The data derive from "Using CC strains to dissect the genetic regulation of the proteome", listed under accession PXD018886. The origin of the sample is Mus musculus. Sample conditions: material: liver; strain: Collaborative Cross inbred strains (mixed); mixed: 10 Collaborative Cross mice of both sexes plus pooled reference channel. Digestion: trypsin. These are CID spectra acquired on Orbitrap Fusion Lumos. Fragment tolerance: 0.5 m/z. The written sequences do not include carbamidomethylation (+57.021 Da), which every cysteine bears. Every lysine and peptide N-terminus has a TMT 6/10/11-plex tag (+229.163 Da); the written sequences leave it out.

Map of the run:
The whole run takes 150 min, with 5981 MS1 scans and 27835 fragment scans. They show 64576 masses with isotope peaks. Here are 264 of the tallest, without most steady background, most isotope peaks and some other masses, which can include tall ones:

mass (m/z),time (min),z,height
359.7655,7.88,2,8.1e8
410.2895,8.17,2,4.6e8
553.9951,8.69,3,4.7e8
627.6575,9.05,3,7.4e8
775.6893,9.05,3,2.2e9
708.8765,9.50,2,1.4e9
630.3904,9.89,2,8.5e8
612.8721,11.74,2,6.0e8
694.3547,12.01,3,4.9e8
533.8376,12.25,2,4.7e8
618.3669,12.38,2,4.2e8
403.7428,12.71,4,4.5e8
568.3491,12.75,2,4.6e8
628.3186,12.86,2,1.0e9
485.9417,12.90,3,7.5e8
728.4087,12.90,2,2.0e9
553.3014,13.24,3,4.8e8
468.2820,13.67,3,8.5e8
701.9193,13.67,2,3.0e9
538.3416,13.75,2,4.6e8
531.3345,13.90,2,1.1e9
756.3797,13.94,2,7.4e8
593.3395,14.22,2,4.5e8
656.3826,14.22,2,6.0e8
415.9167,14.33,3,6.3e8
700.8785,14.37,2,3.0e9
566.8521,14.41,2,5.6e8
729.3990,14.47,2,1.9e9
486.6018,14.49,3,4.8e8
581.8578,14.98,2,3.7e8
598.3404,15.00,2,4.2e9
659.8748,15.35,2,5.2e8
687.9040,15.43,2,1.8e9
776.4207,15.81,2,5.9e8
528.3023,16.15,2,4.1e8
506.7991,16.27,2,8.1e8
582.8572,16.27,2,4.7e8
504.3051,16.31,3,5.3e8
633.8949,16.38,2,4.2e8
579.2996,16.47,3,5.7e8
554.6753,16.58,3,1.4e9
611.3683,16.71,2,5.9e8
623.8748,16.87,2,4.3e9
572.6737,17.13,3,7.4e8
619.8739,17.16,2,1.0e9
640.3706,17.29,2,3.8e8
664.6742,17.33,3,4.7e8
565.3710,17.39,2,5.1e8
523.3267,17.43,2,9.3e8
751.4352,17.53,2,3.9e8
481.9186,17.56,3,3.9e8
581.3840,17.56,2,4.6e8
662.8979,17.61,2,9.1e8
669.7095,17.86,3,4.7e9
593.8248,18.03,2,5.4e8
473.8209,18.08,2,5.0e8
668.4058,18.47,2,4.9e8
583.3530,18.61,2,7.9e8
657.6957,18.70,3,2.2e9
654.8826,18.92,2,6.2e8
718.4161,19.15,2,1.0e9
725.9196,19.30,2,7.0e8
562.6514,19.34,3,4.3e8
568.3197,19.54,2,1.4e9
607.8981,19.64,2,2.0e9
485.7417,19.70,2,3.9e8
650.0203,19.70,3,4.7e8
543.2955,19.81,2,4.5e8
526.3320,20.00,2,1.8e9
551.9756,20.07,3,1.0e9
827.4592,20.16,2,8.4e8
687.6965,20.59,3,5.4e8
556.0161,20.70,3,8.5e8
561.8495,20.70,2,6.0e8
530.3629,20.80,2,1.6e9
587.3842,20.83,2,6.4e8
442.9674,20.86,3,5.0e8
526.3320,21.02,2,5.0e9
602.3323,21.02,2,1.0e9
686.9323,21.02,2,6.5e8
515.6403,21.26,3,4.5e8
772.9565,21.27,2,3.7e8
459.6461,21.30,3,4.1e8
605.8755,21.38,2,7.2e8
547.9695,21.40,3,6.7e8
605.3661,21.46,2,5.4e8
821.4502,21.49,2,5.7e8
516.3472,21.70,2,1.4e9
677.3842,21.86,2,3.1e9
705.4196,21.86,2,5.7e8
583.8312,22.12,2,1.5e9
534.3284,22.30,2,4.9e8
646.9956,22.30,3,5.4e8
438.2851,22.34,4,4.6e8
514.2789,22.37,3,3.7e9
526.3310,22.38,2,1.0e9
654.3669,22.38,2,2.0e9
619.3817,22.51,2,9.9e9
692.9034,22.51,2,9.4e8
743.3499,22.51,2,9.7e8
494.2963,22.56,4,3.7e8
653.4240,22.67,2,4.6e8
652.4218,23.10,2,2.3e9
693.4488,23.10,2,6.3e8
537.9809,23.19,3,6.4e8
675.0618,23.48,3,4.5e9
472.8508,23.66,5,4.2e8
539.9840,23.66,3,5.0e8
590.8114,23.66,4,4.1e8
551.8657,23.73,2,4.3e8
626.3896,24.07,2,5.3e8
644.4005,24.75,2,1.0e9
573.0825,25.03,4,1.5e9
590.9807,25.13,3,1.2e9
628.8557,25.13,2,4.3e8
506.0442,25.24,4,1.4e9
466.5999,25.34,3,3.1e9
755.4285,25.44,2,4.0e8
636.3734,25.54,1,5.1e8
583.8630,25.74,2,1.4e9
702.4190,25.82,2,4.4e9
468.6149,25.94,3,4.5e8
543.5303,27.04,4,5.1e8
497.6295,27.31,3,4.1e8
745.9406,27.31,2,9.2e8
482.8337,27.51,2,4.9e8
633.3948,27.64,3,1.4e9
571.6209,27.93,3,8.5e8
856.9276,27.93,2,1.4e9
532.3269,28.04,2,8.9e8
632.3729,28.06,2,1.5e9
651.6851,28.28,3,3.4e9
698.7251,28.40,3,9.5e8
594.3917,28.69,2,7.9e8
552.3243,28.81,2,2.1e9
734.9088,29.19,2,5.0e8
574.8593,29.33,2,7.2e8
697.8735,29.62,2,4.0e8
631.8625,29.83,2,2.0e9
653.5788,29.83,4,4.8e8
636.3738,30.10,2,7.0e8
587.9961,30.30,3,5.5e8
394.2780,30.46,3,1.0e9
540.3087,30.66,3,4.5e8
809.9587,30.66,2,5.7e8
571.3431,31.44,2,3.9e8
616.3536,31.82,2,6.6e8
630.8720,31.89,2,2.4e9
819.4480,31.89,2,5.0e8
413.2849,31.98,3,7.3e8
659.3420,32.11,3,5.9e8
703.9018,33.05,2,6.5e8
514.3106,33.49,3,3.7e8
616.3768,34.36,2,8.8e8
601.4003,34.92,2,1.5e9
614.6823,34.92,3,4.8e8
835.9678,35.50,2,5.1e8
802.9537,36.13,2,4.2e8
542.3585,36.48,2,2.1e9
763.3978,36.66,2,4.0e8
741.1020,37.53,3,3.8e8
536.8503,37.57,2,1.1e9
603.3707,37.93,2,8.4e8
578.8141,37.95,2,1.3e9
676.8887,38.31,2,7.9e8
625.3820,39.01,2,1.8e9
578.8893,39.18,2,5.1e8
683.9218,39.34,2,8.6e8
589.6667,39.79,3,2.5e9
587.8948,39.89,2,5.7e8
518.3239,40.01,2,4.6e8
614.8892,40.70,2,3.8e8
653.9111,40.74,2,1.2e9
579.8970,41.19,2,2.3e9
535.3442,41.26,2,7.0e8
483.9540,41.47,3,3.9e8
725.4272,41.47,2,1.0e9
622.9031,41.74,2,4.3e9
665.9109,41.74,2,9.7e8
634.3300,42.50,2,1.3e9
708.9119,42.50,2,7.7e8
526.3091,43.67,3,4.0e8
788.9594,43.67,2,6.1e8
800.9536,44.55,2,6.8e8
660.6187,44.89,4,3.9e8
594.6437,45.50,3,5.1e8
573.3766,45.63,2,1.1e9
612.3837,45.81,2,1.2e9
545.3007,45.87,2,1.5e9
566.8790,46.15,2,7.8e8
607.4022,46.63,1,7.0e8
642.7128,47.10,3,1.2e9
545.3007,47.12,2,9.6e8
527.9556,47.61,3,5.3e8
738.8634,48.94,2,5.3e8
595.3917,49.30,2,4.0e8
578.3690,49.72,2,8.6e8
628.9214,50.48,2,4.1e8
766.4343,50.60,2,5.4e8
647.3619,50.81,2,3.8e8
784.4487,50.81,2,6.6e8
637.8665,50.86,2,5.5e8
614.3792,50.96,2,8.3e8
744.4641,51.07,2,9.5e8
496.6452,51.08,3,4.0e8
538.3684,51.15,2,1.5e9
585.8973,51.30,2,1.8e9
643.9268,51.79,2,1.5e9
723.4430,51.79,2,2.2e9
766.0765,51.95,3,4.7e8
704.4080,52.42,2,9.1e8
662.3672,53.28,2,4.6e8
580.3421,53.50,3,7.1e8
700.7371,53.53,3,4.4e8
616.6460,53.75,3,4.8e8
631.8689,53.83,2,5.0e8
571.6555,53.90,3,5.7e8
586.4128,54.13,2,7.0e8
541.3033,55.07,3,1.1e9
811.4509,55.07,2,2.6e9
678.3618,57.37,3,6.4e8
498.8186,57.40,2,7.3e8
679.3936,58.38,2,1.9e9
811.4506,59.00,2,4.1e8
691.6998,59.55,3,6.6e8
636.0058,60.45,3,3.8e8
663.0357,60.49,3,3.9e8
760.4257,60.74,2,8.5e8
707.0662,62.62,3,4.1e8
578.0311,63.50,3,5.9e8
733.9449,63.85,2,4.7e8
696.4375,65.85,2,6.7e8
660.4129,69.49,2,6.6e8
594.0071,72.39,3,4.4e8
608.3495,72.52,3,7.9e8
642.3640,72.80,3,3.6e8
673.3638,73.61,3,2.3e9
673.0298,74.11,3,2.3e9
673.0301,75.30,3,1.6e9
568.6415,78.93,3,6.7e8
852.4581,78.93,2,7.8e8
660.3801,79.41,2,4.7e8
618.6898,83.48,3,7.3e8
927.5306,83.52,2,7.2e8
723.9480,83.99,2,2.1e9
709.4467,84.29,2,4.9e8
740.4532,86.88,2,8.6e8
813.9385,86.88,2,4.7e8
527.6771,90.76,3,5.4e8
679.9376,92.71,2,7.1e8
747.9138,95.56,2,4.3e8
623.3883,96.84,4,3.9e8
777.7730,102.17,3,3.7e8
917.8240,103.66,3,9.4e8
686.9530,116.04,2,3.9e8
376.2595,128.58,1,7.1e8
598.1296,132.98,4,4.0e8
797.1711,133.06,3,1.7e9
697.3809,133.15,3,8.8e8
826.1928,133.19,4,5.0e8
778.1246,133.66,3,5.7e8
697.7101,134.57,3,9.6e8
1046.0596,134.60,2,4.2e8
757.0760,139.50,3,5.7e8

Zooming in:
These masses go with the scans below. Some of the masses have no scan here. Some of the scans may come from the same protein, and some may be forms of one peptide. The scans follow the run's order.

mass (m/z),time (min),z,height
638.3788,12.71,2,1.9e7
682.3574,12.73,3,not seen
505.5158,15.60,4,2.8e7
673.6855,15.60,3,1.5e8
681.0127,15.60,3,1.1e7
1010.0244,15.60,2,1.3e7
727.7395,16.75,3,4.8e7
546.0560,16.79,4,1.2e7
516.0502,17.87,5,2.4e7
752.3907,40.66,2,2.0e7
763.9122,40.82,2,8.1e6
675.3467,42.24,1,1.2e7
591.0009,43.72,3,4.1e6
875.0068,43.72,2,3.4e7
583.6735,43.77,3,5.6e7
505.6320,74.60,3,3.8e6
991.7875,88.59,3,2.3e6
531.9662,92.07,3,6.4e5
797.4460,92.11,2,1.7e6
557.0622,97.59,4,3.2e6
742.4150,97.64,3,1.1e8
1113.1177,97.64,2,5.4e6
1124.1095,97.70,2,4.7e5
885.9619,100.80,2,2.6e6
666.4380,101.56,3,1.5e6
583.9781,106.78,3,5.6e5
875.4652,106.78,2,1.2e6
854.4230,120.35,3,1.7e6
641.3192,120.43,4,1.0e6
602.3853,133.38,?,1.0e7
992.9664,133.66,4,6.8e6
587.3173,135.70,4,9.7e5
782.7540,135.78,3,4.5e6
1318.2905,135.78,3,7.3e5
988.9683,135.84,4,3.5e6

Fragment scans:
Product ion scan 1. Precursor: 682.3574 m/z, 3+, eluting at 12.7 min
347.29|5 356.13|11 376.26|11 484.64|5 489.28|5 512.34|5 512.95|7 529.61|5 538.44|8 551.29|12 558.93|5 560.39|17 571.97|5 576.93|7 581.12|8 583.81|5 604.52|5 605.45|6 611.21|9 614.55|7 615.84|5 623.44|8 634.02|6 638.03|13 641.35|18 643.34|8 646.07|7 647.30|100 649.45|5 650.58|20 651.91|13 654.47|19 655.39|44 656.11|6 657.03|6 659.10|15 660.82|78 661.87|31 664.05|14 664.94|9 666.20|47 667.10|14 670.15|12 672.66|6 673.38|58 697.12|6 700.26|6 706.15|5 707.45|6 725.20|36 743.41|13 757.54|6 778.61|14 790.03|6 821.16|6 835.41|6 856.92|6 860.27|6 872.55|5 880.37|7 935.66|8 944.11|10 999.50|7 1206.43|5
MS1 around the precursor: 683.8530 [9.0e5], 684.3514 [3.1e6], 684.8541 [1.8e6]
Peak labels: 376.26 (y1+), 489.28 (y2+), 512.95 (b8++), 560.39 (y3+), 605.45 (b10++), 651.91 (y10-H2O++), 660.82 (y10++), 670.15 (b11++), 725.20 (b5+), 743.41 (b12++), 778.61 (b13++)
Match: AGHMVPSDQGEM(ox)ALK
Match confidence: 0.99
Also possible: -

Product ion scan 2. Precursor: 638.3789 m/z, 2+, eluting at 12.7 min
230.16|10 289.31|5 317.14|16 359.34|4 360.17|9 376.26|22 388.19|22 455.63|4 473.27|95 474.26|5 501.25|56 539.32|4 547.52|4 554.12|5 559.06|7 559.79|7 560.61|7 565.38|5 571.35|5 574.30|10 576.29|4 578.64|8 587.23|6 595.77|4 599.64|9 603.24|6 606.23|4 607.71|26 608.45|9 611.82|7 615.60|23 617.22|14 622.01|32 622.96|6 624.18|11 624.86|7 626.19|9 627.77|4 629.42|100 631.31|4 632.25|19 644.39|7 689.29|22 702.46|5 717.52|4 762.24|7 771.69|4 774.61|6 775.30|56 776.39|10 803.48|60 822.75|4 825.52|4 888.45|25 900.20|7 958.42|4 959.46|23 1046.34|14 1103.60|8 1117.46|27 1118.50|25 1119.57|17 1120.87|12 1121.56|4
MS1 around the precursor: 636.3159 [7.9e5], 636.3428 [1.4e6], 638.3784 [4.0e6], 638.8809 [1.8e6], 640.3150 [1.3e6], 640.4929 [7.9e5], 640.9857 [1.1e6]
Peak labels: 317.14 (b1+), 360.17 (a2+), 376.26 (y1+), 388.19 (b2+), 473.27 (y2+ or a3+), 501.25 (b3+), 587.23 (y3+), 629.42 (parent-H2O++), 632.25 (b4+), 644.39 (y4+), 689.29 (b5+), 775.30 (y5+), 776.39 (y5+ 13C), 803.48 (b6+), 888.45 (y6+), 959.46 (y7+)
Match: SAIMGNPK
Match confidence: 0.99
Also possible: -

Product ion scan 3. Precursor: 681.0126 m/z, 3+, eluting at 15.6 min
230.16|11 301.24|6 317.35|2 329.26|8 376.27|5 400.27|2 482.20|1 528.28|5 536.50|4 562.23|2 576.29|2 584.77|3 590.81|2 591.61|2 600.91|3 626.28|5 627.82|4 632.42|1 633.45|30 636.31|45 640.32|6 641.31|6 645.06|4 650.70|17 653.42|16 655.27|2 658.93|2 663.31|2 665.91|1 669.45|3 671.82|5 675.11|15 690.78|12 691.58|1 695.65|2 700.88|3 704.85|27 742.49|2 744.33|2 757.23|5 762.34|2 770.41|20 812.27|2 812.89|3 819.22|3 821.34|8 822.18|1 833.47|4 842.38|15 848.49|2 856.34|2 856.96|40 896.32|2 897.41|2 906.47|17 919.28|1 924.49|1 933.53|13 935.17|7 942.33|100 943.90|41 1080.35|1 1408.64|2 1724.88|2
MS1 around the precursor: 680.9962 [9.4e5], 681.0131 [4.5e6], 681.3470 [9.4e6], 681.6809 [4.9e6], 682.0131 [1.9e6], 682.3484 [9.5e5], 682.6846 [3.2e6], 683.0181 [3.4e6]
Peak labels: 301.24 (a1+), 329.26 (b1+), 376.27 (y1+), 400.27 (b2+), 528.28 (b3+), 600.91 (y7++), 633.45 (y3+), 636.31 (y8++), 675.11 (parent-H2O+++), 700.88 (y9++), 704.85 (b10++), 742.49 (a5+), 757.23 (y10++), 770.41 (b5+), 812.27 (y11-H2O++), 821.34 (y11++), 833.47 (b12++), 856.96 (y12++), 1408.64 (b10+)
Match: VAQLEAQCQEPCK + a sodium ion in place of a proton (+21.982 Da) (site open)
Match confidence: 0.90
Also possible: -

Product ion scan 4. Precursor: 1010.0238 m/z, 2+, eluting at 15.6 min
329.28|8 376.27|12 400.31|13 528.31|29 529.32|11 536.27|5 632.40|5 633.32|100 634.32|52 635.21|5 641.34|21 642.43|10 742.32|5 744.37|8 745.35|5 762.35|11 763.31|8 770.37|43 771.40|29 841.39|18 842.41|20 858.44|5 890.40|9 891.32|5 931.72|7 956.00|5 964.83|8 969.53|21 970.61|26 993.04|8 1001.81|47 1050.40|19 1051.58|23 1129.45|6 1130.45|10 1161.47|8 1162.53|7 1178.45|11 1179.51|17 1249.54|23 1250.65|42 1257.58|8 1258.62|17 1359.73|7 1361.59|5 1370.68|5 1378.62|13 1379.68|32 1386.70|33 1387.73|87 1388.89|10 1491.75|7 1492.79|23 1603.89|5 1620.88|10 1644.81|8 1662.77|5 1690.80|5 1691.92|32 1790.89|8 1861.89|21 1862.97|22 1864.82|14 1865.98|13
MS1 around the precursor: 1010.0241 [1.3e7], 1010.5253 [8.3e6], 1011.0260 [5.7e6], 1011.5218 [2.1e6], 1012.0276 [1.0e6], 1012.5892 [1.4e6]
Against scan 3, this peptide measures about 21.98 Da lighter. Recurring here: scan 3's b1+, b2+, b3+, b5+, y1+ and y3+. Shifted by that mass: scan 3's b10+ to 1386.70.
Peak labels: 329.28 (b1+), 376.27 (y1+), 400.31 (b2+), 528.31 (b3+), 529.32 (b3+ 13C), 536.27 (y2+), 633.32 (y3+), 634.32 (y3+ 13C), 641.34 (b4+), 642.43 (b4+ 13C), 744.37 (y4-H2O+), 762.35 (y4+), 770.37 (b5+), 841.39 (b6+), 890.40 (y5+), 891.32 (y5+ 13C), 969.53 (b7+), 1001.81 (parent-NH3++), 1050.40 (y6+), 1129.45 (b8+), 1161.47 (y7-NH3+), 1162.53 (y7-NH3+ 13C), 1178.45 (y7+), 1249.54 (y8+), 1257.58 (b9+), 1361.59 (y9-NH3+), 1378.62 (y9+), 1386.70 (b10+), 1491.75 (y10+), 1690.80 (y12+)
Match: VAQLEAQCQEPCK
Match confidence: 0.99
Also possible: -

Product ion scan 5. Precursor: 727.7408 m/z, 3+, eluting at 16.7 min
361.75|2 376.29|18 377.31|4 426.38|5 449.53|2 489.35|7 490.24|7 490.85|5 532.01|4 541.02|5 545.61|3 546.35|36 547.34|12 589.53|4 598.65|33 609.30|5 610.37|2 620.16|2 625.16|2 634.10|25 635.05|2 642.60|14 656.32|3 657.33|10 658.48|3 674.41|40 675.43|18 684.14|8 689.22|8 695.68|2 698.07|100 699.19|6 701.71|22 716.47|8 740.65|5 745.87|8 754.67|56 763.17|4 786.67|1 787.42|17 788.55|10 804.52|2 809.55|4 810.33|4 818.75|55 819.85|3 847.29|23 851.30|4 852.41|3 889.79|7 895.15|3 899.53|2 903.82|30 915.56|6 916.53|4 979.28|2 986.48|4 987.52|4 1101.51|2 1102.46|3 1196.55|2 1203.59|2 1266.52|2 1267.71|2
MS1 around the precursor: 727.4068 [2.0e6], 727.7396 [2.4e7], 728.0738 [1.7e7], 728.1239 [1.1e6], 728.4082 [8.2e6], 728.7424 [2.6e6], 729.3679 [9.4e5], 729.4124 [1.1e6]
Peak labels: 376.29 (y1+), 377.31 (y1+ 13C), 426.38 (b6++), 489.35 (y2+), 490.24 (b7++), 546.35 (y3+), 547.34 (y3+ 13C), 598.65 (b9++), 609.30 (b4+), 610.37 (b4+ 13C), 634.10 (b10++), 674.41 (y4+), 675.43 (y4+ 13C), 689.22 (b11-H2O++ or b11-NH3++), 698.07 (b11++), 754.67 (b12++), 787.42 (y5+ or y12++), 818.75 (b13++), 847.29 (b14++), 851.30 (b6+), 852.41 (b6+ 13C), 903.82 (b15++), 915.56 (y6+), 916.53 (y6+ 13C), 1266.52 (b10+), 1267.71 (b10+ 13C)
Match: ANGHLEQTDAQIQGLK
Match confidence: 0.99
Also possible: -

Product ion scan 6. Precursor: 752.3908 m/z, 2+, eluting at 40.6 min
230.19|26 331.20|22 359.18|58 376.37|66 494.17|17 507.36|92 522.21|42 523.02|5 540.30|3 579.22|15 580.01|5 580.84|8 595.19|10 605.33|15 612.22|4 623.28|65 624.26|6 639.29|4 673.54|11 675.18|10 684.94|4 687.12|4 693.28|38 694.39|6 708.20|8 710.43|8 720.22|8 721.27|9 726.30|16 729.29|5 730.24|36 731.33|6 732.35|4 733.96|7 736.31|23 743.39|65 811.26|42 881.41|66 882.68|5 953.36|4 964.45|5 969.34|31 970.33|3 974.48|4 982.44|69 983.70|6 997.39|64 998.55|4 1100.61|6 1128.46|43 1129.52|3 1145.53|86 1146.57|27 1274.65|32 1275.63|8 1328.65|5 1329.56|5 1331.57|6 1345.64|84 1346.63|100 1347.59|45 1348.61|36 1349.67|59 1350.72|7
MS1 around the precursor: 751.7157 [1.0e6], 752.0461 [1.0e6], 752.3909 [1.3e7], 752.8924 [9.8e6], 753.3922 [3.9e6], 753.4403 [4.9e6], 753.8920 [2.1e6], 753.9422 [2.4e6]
Peak labels: 331.20 (a1+), 359.18 (b1+), 376.37 (y1+), 494.17 (a2+), 507.36 (y2+), 522.21 (b2+), 523.02 (b2+ 13C), 595.19 (a3+), 605.33 (b3-H2O+), 623.28 (b3+), 624.26 (b3+ 13C), 693.28 (y3+), 694.39 (y3+ 13C), 726.30 (a4+), 736.31 (b4-H2O+), 743.39 (parent-H2O++), 811.26 (b5+), 881.41 (y5+), 964.45 (y6-H2O+), 982.44 (y6+), 997.39 (b6+), 998.55 (b6+ 13C), 1128.46 (b7+), 1129.52 (b7+ 13C), 1145.53 (y7+), 1146.57 (y7+ 13C)
Match: EYTMGWMK
Match confidence: 0.99
Also possible: -

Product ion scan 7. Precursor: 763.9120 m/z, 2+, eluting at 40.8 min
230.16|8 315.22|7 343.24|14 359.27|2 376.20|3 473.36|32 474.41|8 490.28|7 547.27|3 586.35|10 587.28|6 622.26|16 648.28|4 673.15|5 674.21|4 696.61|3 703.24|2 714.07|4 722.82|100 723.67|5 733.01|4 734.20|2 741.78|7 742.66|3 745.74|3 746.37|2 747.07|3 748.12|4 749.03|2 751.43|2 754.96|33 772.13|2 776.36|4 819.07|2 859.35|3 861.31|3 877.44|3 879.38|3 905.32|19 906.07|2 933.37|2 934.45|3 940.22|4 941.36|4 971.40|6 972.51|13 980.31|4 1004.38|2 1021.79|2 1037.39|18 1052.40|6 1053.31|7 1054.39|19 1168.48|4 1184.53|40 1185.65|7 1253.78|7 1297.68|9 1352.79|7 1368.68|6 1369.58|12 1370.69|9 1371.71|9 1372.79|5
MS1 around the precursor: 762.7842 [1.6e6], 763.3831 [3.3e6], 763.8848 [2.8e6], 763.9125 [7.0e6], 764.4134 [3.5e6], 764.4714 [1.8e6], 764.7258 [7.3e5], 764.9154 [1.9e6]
Peak labels: 315.22 (a1+), 343.24 (b1+), 376.20 (y6++), 490.28 (b2+), 547.27 (b3+), 622.26 (y5+), 648.28 (b4+), 751.43 (y6+), 754.96 (parent-H2O++), 776.36 (b5+), 861.31 (y7-H2O+), 877.44 (a6+), 879.38 (y7+), 905.32 (b6+), 980.31 (y8+), 1037.39 (y9+), 1052.40 (b7+), 1184.53 (y10+), 1185.65 (y10+ 13C), 1253.78 (b9+), 1352.79 (b10+)
Match: IFGTQEFSNVR
Match confidence: 0.99
Also possible: -

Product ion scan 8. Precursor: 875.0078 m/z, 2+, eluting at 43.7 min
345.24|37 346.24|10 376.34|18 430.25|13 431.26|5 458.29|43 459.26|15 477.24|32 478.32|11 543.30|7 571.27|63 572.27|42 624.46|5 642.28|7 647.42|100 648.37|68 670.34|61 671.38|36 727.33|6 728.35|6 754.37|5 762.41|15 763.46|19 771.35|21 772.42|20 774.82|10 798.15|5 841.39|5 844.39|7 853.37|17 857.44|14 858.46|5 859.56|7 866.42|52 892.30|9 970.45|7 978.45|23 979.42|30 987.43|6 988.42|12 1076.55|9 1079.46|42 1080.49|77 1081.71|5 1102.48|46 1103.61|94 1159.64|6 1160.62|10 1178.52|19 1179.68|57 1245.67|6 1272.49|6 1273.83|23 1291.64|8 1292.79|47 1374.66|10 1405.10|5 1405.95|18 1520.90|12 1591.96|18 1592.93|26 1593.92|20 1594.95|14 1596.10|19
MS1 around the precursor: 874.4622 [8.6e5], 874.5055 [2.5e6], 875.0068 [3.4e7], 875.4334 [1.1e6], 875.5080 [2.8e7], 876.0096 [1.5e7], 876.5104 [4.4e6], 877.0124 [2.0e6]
Peak labels: 345.24 (b1+), 376.34 (y1+), 430.25 (a2+), 458.29 (b2+), 477.24 (y2+), 478.32 (y2+ 13C), 543.30 (a3+), 571.27 (b3+), 642.28 (a4+), 647.42 (y4+), 670.34 (b4+), 754.37 (b5-NH3+), 762.41 (y5+), 771.35 (b5+), 841.39 (b6-NH3+), 858.46 (b6+), 970.45 (b7-NH3+), 978.45 (y7+), 987.43 (b7+), 1079.46 (y8+), 1102.48 (b8+), 1159.64 (b9+), 1160.62 (y9-H2O+), 1178.52 (y9+), 1272.49 (b10+), 1291.64 (y10+)
Match: DILVTSEDGITK
Match confidence: 0.99
Also possible: -

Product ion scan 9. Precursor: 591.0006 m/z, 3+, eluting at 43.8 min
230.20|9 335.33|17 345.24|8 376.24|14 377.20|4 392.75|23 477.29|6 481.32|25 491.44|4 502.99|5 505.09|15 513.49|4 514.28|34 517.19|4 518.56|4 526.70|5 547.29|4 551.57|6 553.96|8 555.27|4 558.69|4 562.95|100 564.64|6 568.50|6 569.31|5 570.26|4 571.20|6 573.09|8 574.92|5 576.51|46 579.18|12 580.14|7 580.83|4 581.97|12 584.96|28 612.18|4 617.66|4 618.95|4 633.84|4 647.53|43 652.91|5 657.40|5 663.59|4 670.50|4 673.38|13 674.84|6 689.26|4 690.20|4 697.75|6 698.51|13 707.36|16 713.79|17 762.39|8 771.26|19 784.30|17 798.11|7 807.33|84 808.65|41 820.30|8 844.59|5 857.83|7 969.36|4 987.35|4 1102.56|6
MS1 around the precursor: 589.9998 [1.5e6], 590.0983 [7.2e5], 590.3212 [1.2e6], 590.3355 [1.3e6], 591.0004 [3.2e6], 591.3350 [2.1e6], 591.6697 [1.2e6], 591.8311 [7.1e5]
Peak labels: no ion series assigned
Match: no peptide assigned

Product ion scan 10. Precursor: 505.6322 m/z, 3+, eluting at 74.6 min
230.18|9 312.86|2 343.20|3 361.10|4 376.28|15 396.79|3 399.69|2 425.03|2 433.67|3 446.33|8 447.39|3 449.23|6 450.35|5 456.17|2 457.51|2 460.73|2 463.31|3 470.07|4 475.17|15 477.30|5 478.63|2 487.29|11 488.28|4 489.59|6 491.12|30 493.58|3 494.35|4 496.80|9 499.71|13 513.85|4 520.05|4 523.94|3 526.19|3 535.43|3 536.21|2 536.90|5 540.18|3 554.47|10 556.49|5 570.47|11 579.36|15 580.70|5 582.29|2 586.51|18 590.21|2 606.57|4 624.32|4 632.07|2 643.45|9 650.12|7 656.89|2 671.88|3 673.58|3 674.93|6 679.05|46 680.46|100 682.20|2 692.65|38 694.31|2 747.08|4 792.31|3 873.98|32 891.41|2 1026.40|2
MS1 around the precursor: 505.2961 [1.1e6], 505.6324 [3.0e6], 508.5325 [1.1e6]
Peak labels: 343.20 (b1+), 376.28 (y1+), 446.33 (b5++), 475.17 (a2+), 477.30 (y2+), 499.71 (parent-H2O+++), 570.47 (b7++), 586.51 (y7++), 624.32 (y3+), 891.41 (b5+)
Match: LCFIQFTK
Match confidence: 0.95
Also possible: -

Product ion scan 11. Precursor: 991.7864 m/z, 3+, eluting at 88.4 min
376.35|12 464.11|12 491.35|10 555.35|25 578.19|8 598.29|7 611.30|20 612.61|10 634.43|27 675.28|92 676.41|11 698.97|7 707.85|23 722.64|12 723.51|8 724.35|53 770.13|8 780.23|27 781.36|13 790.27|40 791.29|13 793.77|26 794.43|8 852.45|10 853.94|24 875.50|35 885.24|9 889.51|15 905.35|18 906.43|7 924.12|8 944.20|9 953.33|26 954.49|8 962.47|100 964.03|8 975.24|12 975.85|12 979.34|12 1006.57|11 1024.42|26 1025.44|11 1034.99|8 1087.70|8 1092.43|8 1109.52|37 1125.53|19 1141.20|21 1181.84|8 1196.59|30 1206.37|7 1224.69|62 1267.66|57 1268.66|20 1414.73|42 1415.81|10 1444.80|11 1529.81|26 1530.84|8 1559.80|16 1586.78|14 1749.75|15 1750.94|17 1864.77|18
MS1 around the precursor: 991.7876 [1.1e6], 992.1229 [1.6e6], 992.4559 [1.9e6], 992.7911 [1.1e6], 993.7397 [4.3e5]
Peak labels: 376.35 (y1+), 464.11 (b2+), 491.35 (y2+), 555.35 (y8++), 578.19 (y3+), 611.30 (b3+), 634.43 (b11++), 675.28 (y4+), 676.41 (y4+ 13C), 698.97 (b12-H2O++), 707.85 (b12++), 724.35 (b4+), 780.23 (y12++), 790.27 (y5+), 791.29 (y5+ 13C), 793.77 (b14++), 853.94 (y13++), 875.50 (b15++), 889.51 (y14++), 905.35 (y6+), 906.43 (y6+ 13C), 924.12 (b16-H2O++), 953.33 (b7+), 954.49 (b7+ 13C), 962.47 (y7+), 975.24 (y16++), 1006.57 (b17++ or b8-H2O+), 1024.42 (b8+), 1025.44 (b8+ 13C), 1034.99 (b18++), 1109.52 (y8+), 1125.53 (y20++), 1141.20 (b20-H2O++), 1181.84 (y21++), 1196.59 (b10+), 1206.37 (y9-H2O+), 1224.69 (y9+), 1267.66 (b11+), 1268.66 (b11+ 13C), 1414.73 (b12+), 1415.81 (b12+ 13C), 1444.80 (y11+), 1529.81 (b13+), 1530.84 (b13+ 13C), 1559.80 (y12+), 1586.78 (b14+), 1749.75 (b15+), 1750.94 (b15+ 13C), 1864.77 (b16+)
Match: AYFIGGDAGDAFDGYDFGDDPSDK
Match confidence: 0.99
Also possible: -

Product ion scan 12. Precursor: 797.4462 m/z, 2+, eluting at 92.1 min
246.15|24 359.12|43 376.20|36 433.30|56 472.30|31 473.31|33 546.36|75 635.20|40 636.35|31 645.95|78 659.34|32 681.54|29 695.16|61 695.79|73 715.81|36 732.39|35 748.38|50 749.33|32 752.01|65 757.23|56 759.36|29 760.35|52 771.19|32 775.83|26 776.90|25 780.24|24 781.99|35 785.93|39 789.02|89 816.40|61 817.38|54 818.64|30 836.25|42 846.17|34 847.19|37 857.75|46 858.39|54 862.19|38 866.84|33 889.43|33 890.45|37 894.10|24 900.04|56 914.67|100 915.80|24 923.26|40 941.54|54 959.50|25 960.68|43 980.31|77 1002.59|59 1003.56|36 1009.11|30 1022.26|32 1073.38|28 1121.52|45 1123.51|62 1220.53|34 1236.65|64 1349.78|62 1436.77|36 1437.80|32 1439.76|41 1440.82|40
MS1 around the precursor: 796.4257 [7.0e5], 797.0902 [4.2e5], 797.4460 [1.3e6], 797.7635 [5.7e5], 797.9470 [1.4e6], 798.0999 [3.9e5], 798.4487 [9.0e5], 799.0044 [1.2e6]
Peak labels: 246.15 (y2+), 359.12 (b1+), 472.30 (b2+), 635.20 (b3+), 748.38 (b4+), 759.36 (y6+), 846.17 (y7+), 959.50 (y8+)
Match: ELYLSWVVEAR
Match confidence: 0.90
Also possible: -

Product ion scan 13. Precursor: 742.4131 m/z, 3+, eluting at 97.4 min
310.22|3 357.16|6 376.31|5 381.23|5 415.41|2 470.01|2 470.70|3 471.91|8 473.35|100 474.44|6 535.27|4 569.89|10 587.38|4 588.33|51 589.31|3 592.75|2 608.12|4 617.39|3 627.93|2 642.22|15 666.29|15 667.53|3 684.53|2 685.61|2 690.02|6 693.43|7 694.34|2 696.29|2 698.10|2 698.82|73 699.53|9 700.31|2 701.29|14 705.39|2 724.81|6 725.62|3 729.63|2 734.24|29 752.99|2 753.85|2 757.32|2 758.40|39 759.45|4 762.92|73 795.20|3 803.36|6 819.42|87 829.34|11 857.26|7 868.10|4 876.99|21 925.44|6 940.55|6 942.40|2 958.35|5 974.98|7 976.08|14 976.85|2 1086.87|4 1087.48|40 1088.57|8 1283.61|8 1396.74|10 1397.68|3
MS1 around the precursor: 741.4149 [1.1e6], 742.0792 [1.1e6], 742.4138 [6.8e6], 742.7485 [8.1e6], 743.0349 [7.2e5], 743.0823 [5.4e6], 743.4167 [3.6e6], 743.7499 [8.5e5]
Peak labels: 376.31 (y1+), 471.91 (y7++), 473.35 (y2+), 474.44 (y2+ 13C), 569.89 (y9++), 588.33 (y3+), 589.31 (y3+ 13C), 592.75 (b8++), 642.22 (b9++), 666.29 (a4+), 698.82 (b10++), 701.29 (y4+), 734.24 (b11++), 753.85 (b12-H2O++), 758.40 (y5+), 759.45 (y5+ 13C), 762.92 (b12++), 819.42 (b13++), 829.34 (y6+), 857.26 (b5+), 876.99 (b14++), 942.40 (y7+), 958.35 (b6+), 1087.48 (b7+), 1088.57 (b7+ 13C), 1283.61 (b9+), 1396.74 (b10+), 1397.68 (b10+ 13C)
Match: FGPYYTEPVIAGLDPK
Match confidence: 0.99
Also possible: -

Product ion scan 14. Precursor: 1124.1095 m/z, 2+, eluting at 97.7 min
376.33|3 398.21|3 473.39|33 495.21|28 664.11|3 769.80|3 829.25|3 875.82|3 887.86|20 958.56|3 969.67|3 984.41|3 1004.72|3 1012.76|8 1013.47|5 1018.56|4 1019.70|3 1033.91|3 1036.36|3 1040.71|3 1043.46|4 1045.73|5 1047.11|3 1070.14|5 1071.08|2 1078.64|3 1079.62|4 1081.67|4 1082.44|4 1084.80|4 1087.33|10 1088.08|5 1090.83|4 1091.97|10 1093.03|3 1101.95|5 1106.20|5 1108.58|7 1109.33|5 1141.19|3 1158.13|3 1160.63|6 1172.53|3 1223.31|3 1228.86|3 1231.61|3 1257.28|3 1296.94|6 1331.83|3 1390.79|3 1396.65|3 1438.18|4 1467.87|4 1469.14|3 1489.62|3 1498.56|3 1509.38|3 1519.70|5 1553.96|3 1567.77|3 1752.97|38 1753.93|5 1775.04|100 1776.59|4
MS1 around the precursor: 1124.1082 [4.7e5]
Against scan 13, the neutral mass is about 21.99 Da heavier. Shared peaks include scan 13's b6+, b7+, b10+, y1+ and y2+.
Peak labels: 376.33 (y1+), 473.39 (y2+), 958.56 (b6+), 1045.73 (y8-H2O+), 1087.33 (b7+), 1160.63 (y9+), 1390.79 (y11+), 1396.65 (b10+), 1467.87 (b11+), 1553.96 (y12+), 1775.04 (b14+)
Match: FGPYYTEPVIAGLDPK, carrying a sodium ion in place of a proton (+21.982 Da) at an undetermined site
Match confidence: 0.90
Also possible: -

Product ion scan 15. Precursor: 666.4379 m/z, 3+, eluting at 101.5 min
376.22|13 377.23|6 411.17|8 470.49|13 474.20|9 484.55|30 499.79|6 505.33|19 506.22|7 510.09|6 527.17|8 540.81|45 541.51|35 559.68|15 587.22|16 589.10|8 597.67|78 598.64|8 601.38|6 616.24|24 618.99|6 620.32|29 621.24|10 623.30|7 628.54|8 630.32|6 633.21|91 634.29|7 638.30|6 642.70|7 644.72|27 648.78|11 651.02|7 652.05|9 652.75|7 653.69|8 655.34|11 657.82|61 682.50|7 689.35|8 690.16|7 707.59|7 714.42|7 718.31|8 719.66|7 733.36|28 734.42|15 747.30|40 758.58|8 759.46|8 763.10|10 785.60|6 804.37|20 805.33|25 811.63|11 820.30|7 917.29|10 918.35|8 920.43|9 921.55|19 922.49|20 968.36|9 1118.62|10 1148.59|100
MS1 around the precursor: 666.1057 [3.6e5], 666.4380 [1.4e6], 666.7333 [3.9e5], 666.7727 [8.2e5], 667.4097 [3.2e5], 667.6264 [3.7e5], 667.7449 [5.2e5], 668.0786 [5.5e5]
Peak labels: 376.22 (y1+), 484.55 (b5++), 505.33 (y2+), 506.22 (y2+ 13C), 540.81 (b6++), 597.67 (b7++), 620.32 (y3+), 621.24 (y3+ 13C), 633.21 (b8++), 657.82 (y10++), 689.35 (b9++), 733.36 (y4+), 734.42 (y4+ 13C), 747.30 (b10++), 804.37 (y5+), 811.63 (b11++)
Match: KPLGLLIALDEK
Match confidence: 0.99
Also possible: -

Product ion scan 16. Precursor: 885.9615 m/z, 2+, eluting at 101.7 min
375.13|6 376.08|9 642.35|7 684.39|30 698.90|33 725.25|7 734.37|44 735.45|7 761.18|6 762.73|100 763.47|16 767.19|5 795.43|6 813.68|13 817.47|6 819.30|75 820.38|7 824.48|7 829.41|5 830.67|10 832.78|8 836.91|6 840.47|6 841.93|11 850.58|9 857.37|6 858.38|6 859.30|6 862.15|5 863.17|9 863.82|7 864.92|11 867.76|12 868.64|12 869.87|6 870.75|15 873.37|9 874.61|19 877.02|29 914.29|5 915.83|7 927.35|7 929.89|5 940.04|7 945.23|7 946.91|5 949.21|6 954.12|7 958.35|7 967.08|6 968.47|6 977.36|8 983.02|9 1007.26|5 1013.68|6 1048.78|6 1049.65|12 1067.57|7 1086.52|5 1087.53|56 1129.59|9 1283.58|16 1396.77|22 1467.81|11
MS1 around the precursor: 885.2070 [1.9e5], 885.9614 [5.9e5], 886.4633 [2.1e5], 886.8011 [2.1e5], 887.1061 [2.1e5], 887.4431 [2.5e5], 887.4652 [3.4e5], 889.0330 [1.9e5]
Compared with scan 13, this peptide measures about 454.31 Da lighter. Recurring here: that scan's b5+, b7+, b9+ and b10+. Shifted by that mass: scan 13's y6+ to 375.13 (y4+ here).
Peak labels: 375.13 (y4+), 684.39 (y7+), 795.43 (y8-H2O+), 829.41 (a5+), 840.47 (b5-NH3+), 857.37 (b5+), 877.02 (parent-H2O++), 1087.53 (b7+), 1283.58 (b9+), 1396.77 (b10+), 1467.81 (b11+)
Match: FGPYYTEPVIAGLD
Match confidence: 0.90
Also possible: -

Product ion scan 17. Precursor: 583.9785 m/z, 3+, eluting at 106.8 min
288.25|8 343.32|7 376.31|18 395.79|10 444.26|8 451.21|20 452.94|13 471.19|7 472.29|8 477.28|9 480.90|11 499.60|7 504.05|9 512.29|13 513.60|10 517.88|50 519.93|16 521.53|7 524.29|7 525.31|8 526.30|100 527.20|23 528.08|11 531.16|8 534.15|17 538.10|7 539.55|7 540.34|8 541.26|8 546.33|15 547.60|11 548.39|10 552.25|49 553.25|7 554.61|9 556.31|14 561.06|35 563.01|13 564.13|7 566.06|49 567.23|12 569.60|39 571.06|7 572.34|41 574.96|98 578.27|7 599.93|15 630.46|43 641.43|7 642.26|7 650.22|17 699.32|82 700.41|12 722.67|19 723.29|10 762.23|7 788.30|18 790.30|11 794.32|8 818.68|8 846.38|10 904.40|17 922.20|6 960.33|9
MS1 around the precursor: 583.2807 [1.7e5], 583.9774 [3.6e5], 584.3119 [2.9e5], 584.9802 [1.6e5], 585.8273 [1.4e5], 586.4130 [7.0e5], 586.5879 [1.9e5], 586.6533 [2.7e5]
Peak labels: 288.25 (y2+), 343.32 (b1+), 444.26 (b2+), 451.21 (y3+), 452.94 (b6++), 480.90 (y7++), 526.30 (b7++), 552.25 (y4+), 553.25 (y4+ 13C), 561.06 (y8++), 599.93 (b8++), 630.46 (b4+), 641.43 (b9-H2O++), 650.22 (b9++), 699.32 (y5+), 700.41 (y5+ 13C), 788.30 (b11++), 790.30 (b5+), 846.38 (y6+), 904.40 (b6+), 960.33 (y7+)
Match: ITSVCNFFTYIR
Match confidence: 0.99
Also possible: -

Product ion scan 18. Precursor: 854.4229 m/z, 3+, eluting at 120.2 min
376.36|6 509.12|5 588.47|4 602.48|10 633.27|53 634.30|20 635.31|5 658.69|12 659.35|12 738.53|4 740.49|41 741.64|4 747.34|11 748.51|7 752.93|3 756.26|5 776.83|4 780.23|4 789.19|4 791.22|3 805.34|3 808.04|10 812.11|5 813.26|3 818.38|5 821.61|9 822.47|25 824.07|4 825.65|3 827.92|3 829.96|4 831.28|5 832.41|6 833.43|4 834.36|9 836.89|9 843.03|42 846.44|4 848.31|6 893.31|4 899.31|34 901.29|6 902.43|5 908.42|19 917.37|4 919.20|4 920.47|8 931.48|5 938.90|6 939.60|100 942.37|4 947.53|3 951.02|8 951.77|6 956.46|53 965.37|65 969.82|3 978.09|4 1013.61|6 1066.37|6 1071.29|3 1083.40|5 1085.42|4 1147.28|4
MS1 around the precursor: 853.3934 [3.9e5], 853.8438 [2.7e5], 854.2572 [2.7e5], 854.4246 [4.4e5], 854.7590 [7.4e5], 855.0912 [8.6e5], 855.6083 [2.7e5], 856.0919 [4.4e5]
Peak labels: 376.36 (y1+), 602.48 (b7++), 633.27 (y3+), 634.30 (y3+ 13C), 658.69 (b8++), 740.49 (b9++), 747.34 (y4+), 748.51 (y4+ 13C), 821.61 (b10++), 831.28 (b5+), 908.42 (b12++), 939.60 (y12++), 965.37 (b13++), 1013.61 (b14++)
Match: DAHMFWWLYYATNPCK
Match confidence: 0.99
Also possible: -

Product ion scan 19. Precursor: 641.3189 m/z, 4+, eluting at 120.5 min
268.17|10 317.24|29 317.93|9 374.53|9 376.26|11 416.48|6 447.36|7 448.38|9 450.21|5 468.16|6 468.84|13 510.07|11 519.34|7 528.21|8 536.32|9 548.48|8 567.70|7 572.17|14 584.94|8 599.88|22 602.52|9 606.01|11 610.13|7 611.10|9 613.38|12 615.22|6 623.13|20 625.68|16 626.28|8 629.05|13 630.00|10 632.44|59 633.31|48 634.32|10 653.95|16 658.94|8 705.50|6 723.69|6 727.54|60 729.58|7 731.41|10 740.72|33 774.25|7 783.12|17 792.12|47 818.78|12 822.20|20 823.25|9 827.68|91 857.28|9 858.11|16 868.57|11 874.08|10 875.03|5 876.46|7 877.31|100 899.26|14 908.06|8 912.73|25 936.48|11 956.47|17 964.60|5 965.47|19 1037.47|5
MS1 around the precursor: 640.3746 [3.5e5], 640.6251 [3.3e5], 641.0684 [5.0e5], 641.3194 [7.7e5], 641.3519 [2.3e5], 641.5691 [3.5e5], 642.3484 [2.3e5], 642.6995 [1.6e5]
Peak labels: 317.24 (a1+ or y3++), 376.26 (y1+), 519.34 (y2-NH3+), 536.32 (y2+), 602.52 (b7++), 658.94 (b8++), 731.41 (b9-H2O++), 740.72 (b9++), 822.20 (b10++), 908.06 (b12++)
Match: DAHMFWWLYYATNPCK with an M+1 precursor
Match confidence: 0.98
Also possible: -

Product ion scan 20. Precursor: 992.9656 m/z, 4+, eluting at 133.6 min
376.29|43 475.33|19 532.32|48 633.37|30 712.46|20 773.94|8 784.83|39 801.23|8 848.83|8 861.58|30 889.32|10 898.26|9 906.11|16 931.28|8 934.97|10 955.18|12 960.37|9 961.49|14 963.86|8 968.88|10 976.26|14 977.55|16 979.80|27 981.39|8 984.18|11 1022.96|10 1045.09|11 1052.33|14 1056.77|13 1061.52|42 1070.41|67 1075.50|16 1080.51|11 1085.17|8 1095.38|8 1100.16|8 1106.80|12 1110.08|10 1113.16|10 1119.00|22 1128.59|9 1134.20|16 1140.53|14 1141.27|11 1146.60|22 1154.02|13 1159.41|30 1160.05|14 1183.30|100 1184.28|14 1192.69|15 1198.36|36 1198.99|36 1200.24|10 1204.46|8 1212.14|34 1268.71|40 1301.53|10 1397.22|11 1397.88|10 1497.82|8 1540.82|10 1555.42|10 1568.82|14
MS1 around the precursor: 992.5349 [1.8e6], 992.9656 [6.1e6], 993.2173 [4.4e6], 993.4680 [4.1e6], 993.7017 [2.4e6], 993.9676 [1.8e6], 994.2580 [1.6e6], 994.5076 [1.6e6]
Peak labels: 376.29 (y1+), 475.33 (y2+), 532.32 (y3+), 633.37 (y4+), 712.46 (b4+), 773.94 (y12++), 784.83 (b13++), 848.83 (b14++), 861.58 (y6+), 979.80 (b16++), 1061.52 (b17++), 1070.41 (b8+), 1075.50 (y8+), 1110.08 (b18-H2O++), 1119.00 (b18++), 1212.14 (b19++), 1268.71 (b20++), 1397.22 (b22++), 1497.82 (b12+)
Match: M(ox)ATYGEGDPTDNAQDFYDWLQETDVDLTGVK
Match confidence: 0.99
Also possible: -

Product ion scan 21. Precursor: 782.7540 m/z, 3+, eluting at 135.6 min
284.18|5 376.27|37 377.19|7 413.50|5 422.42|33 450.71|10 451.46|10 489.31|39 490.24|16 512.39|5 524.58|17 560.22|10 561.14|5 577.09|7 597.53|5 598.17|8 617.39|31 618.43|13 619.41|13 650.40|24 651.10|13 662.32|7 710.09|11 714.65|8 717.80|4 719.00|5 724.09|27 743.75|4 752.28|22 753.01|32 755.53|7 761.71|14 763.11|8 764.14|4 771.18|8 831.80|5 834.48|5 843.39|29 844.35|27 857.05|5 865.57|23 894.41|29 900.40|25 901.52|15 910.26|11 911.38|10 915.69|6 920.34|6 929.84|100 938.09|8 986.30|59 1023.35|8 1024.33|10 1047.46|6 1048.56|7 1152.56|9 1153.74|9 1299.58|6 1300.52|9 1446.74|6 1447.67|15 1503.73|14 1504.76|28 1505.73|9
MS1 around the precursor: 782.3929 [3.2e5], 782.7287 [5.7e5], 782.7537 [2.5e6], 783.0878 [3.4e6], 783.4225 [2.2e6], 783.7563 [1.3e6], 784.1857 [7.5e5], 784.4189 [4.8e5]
Peak labels: 376.27 (y1+), 377.19 (y1+ 13C), 422.42 (y6++), 450.71 (y7++), 489.31 (y2+), 490.24 (y2+ 13C), 524.58 (y8++), 560.22 (y3+), 561.14 (y3+ 13C), 617.39 (y4+), 618.43 (y4+ 13C), 619.41 (b3+), 650.40 (b9++), 662.32 (y10++), 710.09 (y11-H2O++), 719.00 (y11++), 724.09 (b10++), 752.28 (b11++), 843.39 (y6+), 865.57 (b13++), 894.41 (b14++), 900.40 (y7+), 901.52 (y7+ 13C), 920.34 (b15-H2O++), 929.84 (b15++), 986.30 (b16++), 1047.46 (y8+), 1152.56 (b8+), 1299.58 (b9+), 1446.74 (b10+), 1503.73 (b11+)
Match: EFIGSFLEM(ox)FGPEGALK
Match confidence: 0.99
Also possible: -

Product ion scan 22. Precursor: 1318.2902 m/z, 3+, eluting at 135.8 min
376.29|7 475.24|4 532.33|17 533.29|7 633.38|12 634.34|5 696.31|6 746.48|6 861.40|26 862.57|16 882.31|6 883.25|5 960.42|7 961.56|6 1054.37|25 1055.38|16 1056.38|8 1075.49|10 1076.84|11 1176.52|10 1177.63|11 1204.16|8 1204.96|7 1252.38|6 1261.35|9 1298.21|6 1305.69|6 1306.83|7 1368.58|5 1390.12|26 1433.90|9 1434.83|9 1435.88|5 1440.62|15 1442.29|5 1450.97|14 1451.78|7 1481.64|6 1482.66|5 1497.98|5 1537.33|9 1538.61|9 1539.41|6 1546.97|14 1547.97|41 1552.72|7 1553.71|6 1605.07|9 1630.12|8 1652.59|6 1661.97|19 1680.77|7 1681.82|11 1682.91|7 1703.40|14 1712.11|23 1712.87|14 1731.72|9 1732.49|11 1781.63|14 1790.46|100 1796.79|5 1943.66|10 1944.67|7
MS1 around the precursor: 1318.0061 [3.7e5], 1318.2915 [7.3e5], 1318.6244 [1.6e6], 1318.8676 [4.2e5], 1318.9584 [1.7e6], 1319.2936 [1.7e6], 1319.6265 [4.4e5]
Relative to scan 20, this peptide measures about 15.98 Da lighter. Recurring here: that scan's y1+, y2+, y3+, y4+, y6+ and y8+. Moved by the same mass, divided by the ion's charge: scan 20's b4+ to 696.31, b8+ to 1054.37, b12+ to 1481.64, b19++ to 1204.16.
Peak labels: 376.29 (y1+), 475.24 (y2+), 532.33 (y3+), 633.38 (y4+), 634.34 (y4+ 13C), 696.31 (b4+), 746.48 (y5+), 861.40 (y6+), 862.57 (y6+ 13C), 882.31 (b6+), 960.42 (y7+), 1054.37 (b8+), 1055.38 (b8+ 13C), 1075.49 (y8+), 1176.52 (y9+), 1204.16 (b19++), 1252.38 (b10+), 1305.69 (y10+), 1433.90 (y11+), 1434.83 (y11+ 13C), 1481.64 (b12+), 1482.66 (b12+ 13C), 1546.97 (b25++ or y12+), 1552.72 (b13+), 1553.71 (b13+ 13C), 1680.77 (b14+), 1796.79 (y30++)
Match: MATYGEGDPTDNAQDFYDWLQETDVDLTGVK
Match confidence: 0.99
Also possible: -

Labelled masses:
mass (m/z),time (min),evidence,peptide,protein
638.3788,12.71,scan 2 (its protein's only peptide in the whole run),SAIMGNPK,Hbb-b2 (or a close relative) (rests on one peptide)
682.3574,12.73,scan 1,AGHMVPSDQGEM(ox)ALK,Scpep1
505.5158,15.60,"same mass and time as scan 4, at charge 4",VAQLEAQCQEPCK,Fgg
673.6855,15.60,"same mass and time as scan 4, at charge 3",VAQLEAQCQEPCK,Fgg
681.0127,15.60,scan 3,"VAQLEAQCQEPCK and a sodium ion in place of a proton (+21.982 Da), position not fixed by the fragments",Fgg
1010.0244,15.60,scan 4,VAQLEAQCQEPCK,Fgg
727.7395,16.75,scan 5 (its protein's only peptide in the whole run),ANGHLEQTDAQIQGLK,Clec4f (rests on one peptide)
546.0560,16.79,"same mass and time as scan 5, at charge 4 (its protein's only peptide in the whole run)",ANGHLEQTDAQIQGLK,Clec4f (rests on one peptide)
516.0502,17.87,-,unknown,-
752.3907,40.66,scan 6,EYTMGWMK,Sirt2
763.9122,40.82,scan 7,IFGTQEFSNVR,Mgam
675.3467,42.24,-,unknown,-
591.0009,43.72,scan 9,unknown,-
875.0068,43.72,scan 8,DILVTSEDGITK,Eci2 (or a close relative)
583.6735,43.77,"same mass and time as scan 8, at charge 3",DILVTSEDGITK,Eci2 (or a close relative)
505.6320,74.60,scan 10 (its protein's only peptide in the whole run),LCFIQFTK,Wdpcp (rests on one peptide)
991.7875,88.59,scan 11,AYFIGGDAGDAFDGYDFGDDPSDK,Fgg
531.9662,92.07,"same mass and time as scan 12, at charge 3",ELYLSWVVEAR,Por
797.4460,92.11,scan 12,ELYLSWVVEAR,Por
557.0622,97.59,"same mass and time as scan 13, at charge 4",FGPYYTEPVIAGLDPK,Psmb3
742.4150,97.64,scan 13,FGPYYTEPVIAGLDPK,Psmb3
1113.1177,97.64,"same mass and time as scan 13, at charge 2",FGPYYTEPVIAGLDPK,Psmb3
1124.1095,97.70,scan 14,"FGPYYTEPVIAGLDPK and a sodium ion in place of a proton (+21.982 Da), position not fixed by the fragments",Psmb3
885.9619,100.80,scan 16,FGPYYTEPVIAGLD,Psmb3
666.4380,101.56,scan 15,KPLGLLIALDEK,Mgam
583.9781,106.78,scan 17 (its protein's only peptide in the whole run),ITSVCNFFTYIR,Rab3ip (rests on one peptide)
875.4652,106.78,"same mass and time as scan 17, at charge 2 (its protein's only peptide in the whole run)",ITSVCNFFTYIR,Rab3ip (rests on one peptide)
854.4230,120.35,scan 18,DAHMFWWLYYATNPCK,Scpep1
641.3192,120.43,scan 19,DAHMFWWLYYATNPCK with an M+1 precursor,Scpep1
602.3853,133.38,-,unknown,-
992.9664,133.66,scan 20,M(ox)ATYGEGDPTDNAQDFYDWLQETDVDLTGVK,Por
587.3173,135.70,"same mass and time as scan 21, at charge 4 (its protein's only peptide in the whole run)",EFIGSFLEM(ox)FGPEGALK,Pcyt1a (rests on one peptide)
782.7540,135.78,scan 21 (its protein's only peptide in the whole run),EFIGSFLEM(ox)FGPEGALK,Pcyt1a (rests on one peptide)
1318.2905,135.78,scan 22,MATYGEGDPTDNAQDFYDWLQETDVDLTGVK,Por
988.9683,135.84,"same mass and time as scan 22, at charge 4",MATYGEGDPTDNAQDFYDWLQETDVDLTGVK,Por

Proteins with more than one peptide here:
- Scans 1, 18 and 19: 2 peptides of Retinoid-inducible serine carboxypeptidase (Scpep1, Q920A5). These scans cover residues 48-63 and 429-443 of its 452 residues.
- Scans 3, 4 and 11: 2 peptides of Fibrinogen gamma chain (Fgg, Q8VCM7). These scans cover residues 153-165 and 304-327 of its 436 residues.
- Scans 7 and 15: 2 peptides of Sucrase-isomaltase, intestinal (Mgam, A0A571BF69). These scans cover residues 1705-1716 and 1773-1783 of its 3616 residues.
- Scans 12, 20 and 22: 2 peptides of NADPH--cytochrome P450 reductase (Por, P37040). These scans cover residues 137-167 and 414-424 of its 678 residues.
- Scans 13, 14 and 16: 2 peptides of Proteasome subunit beta type-3 (Psmb3, Q9R1P1). These scans cover residues 100-115 of its 205 residues.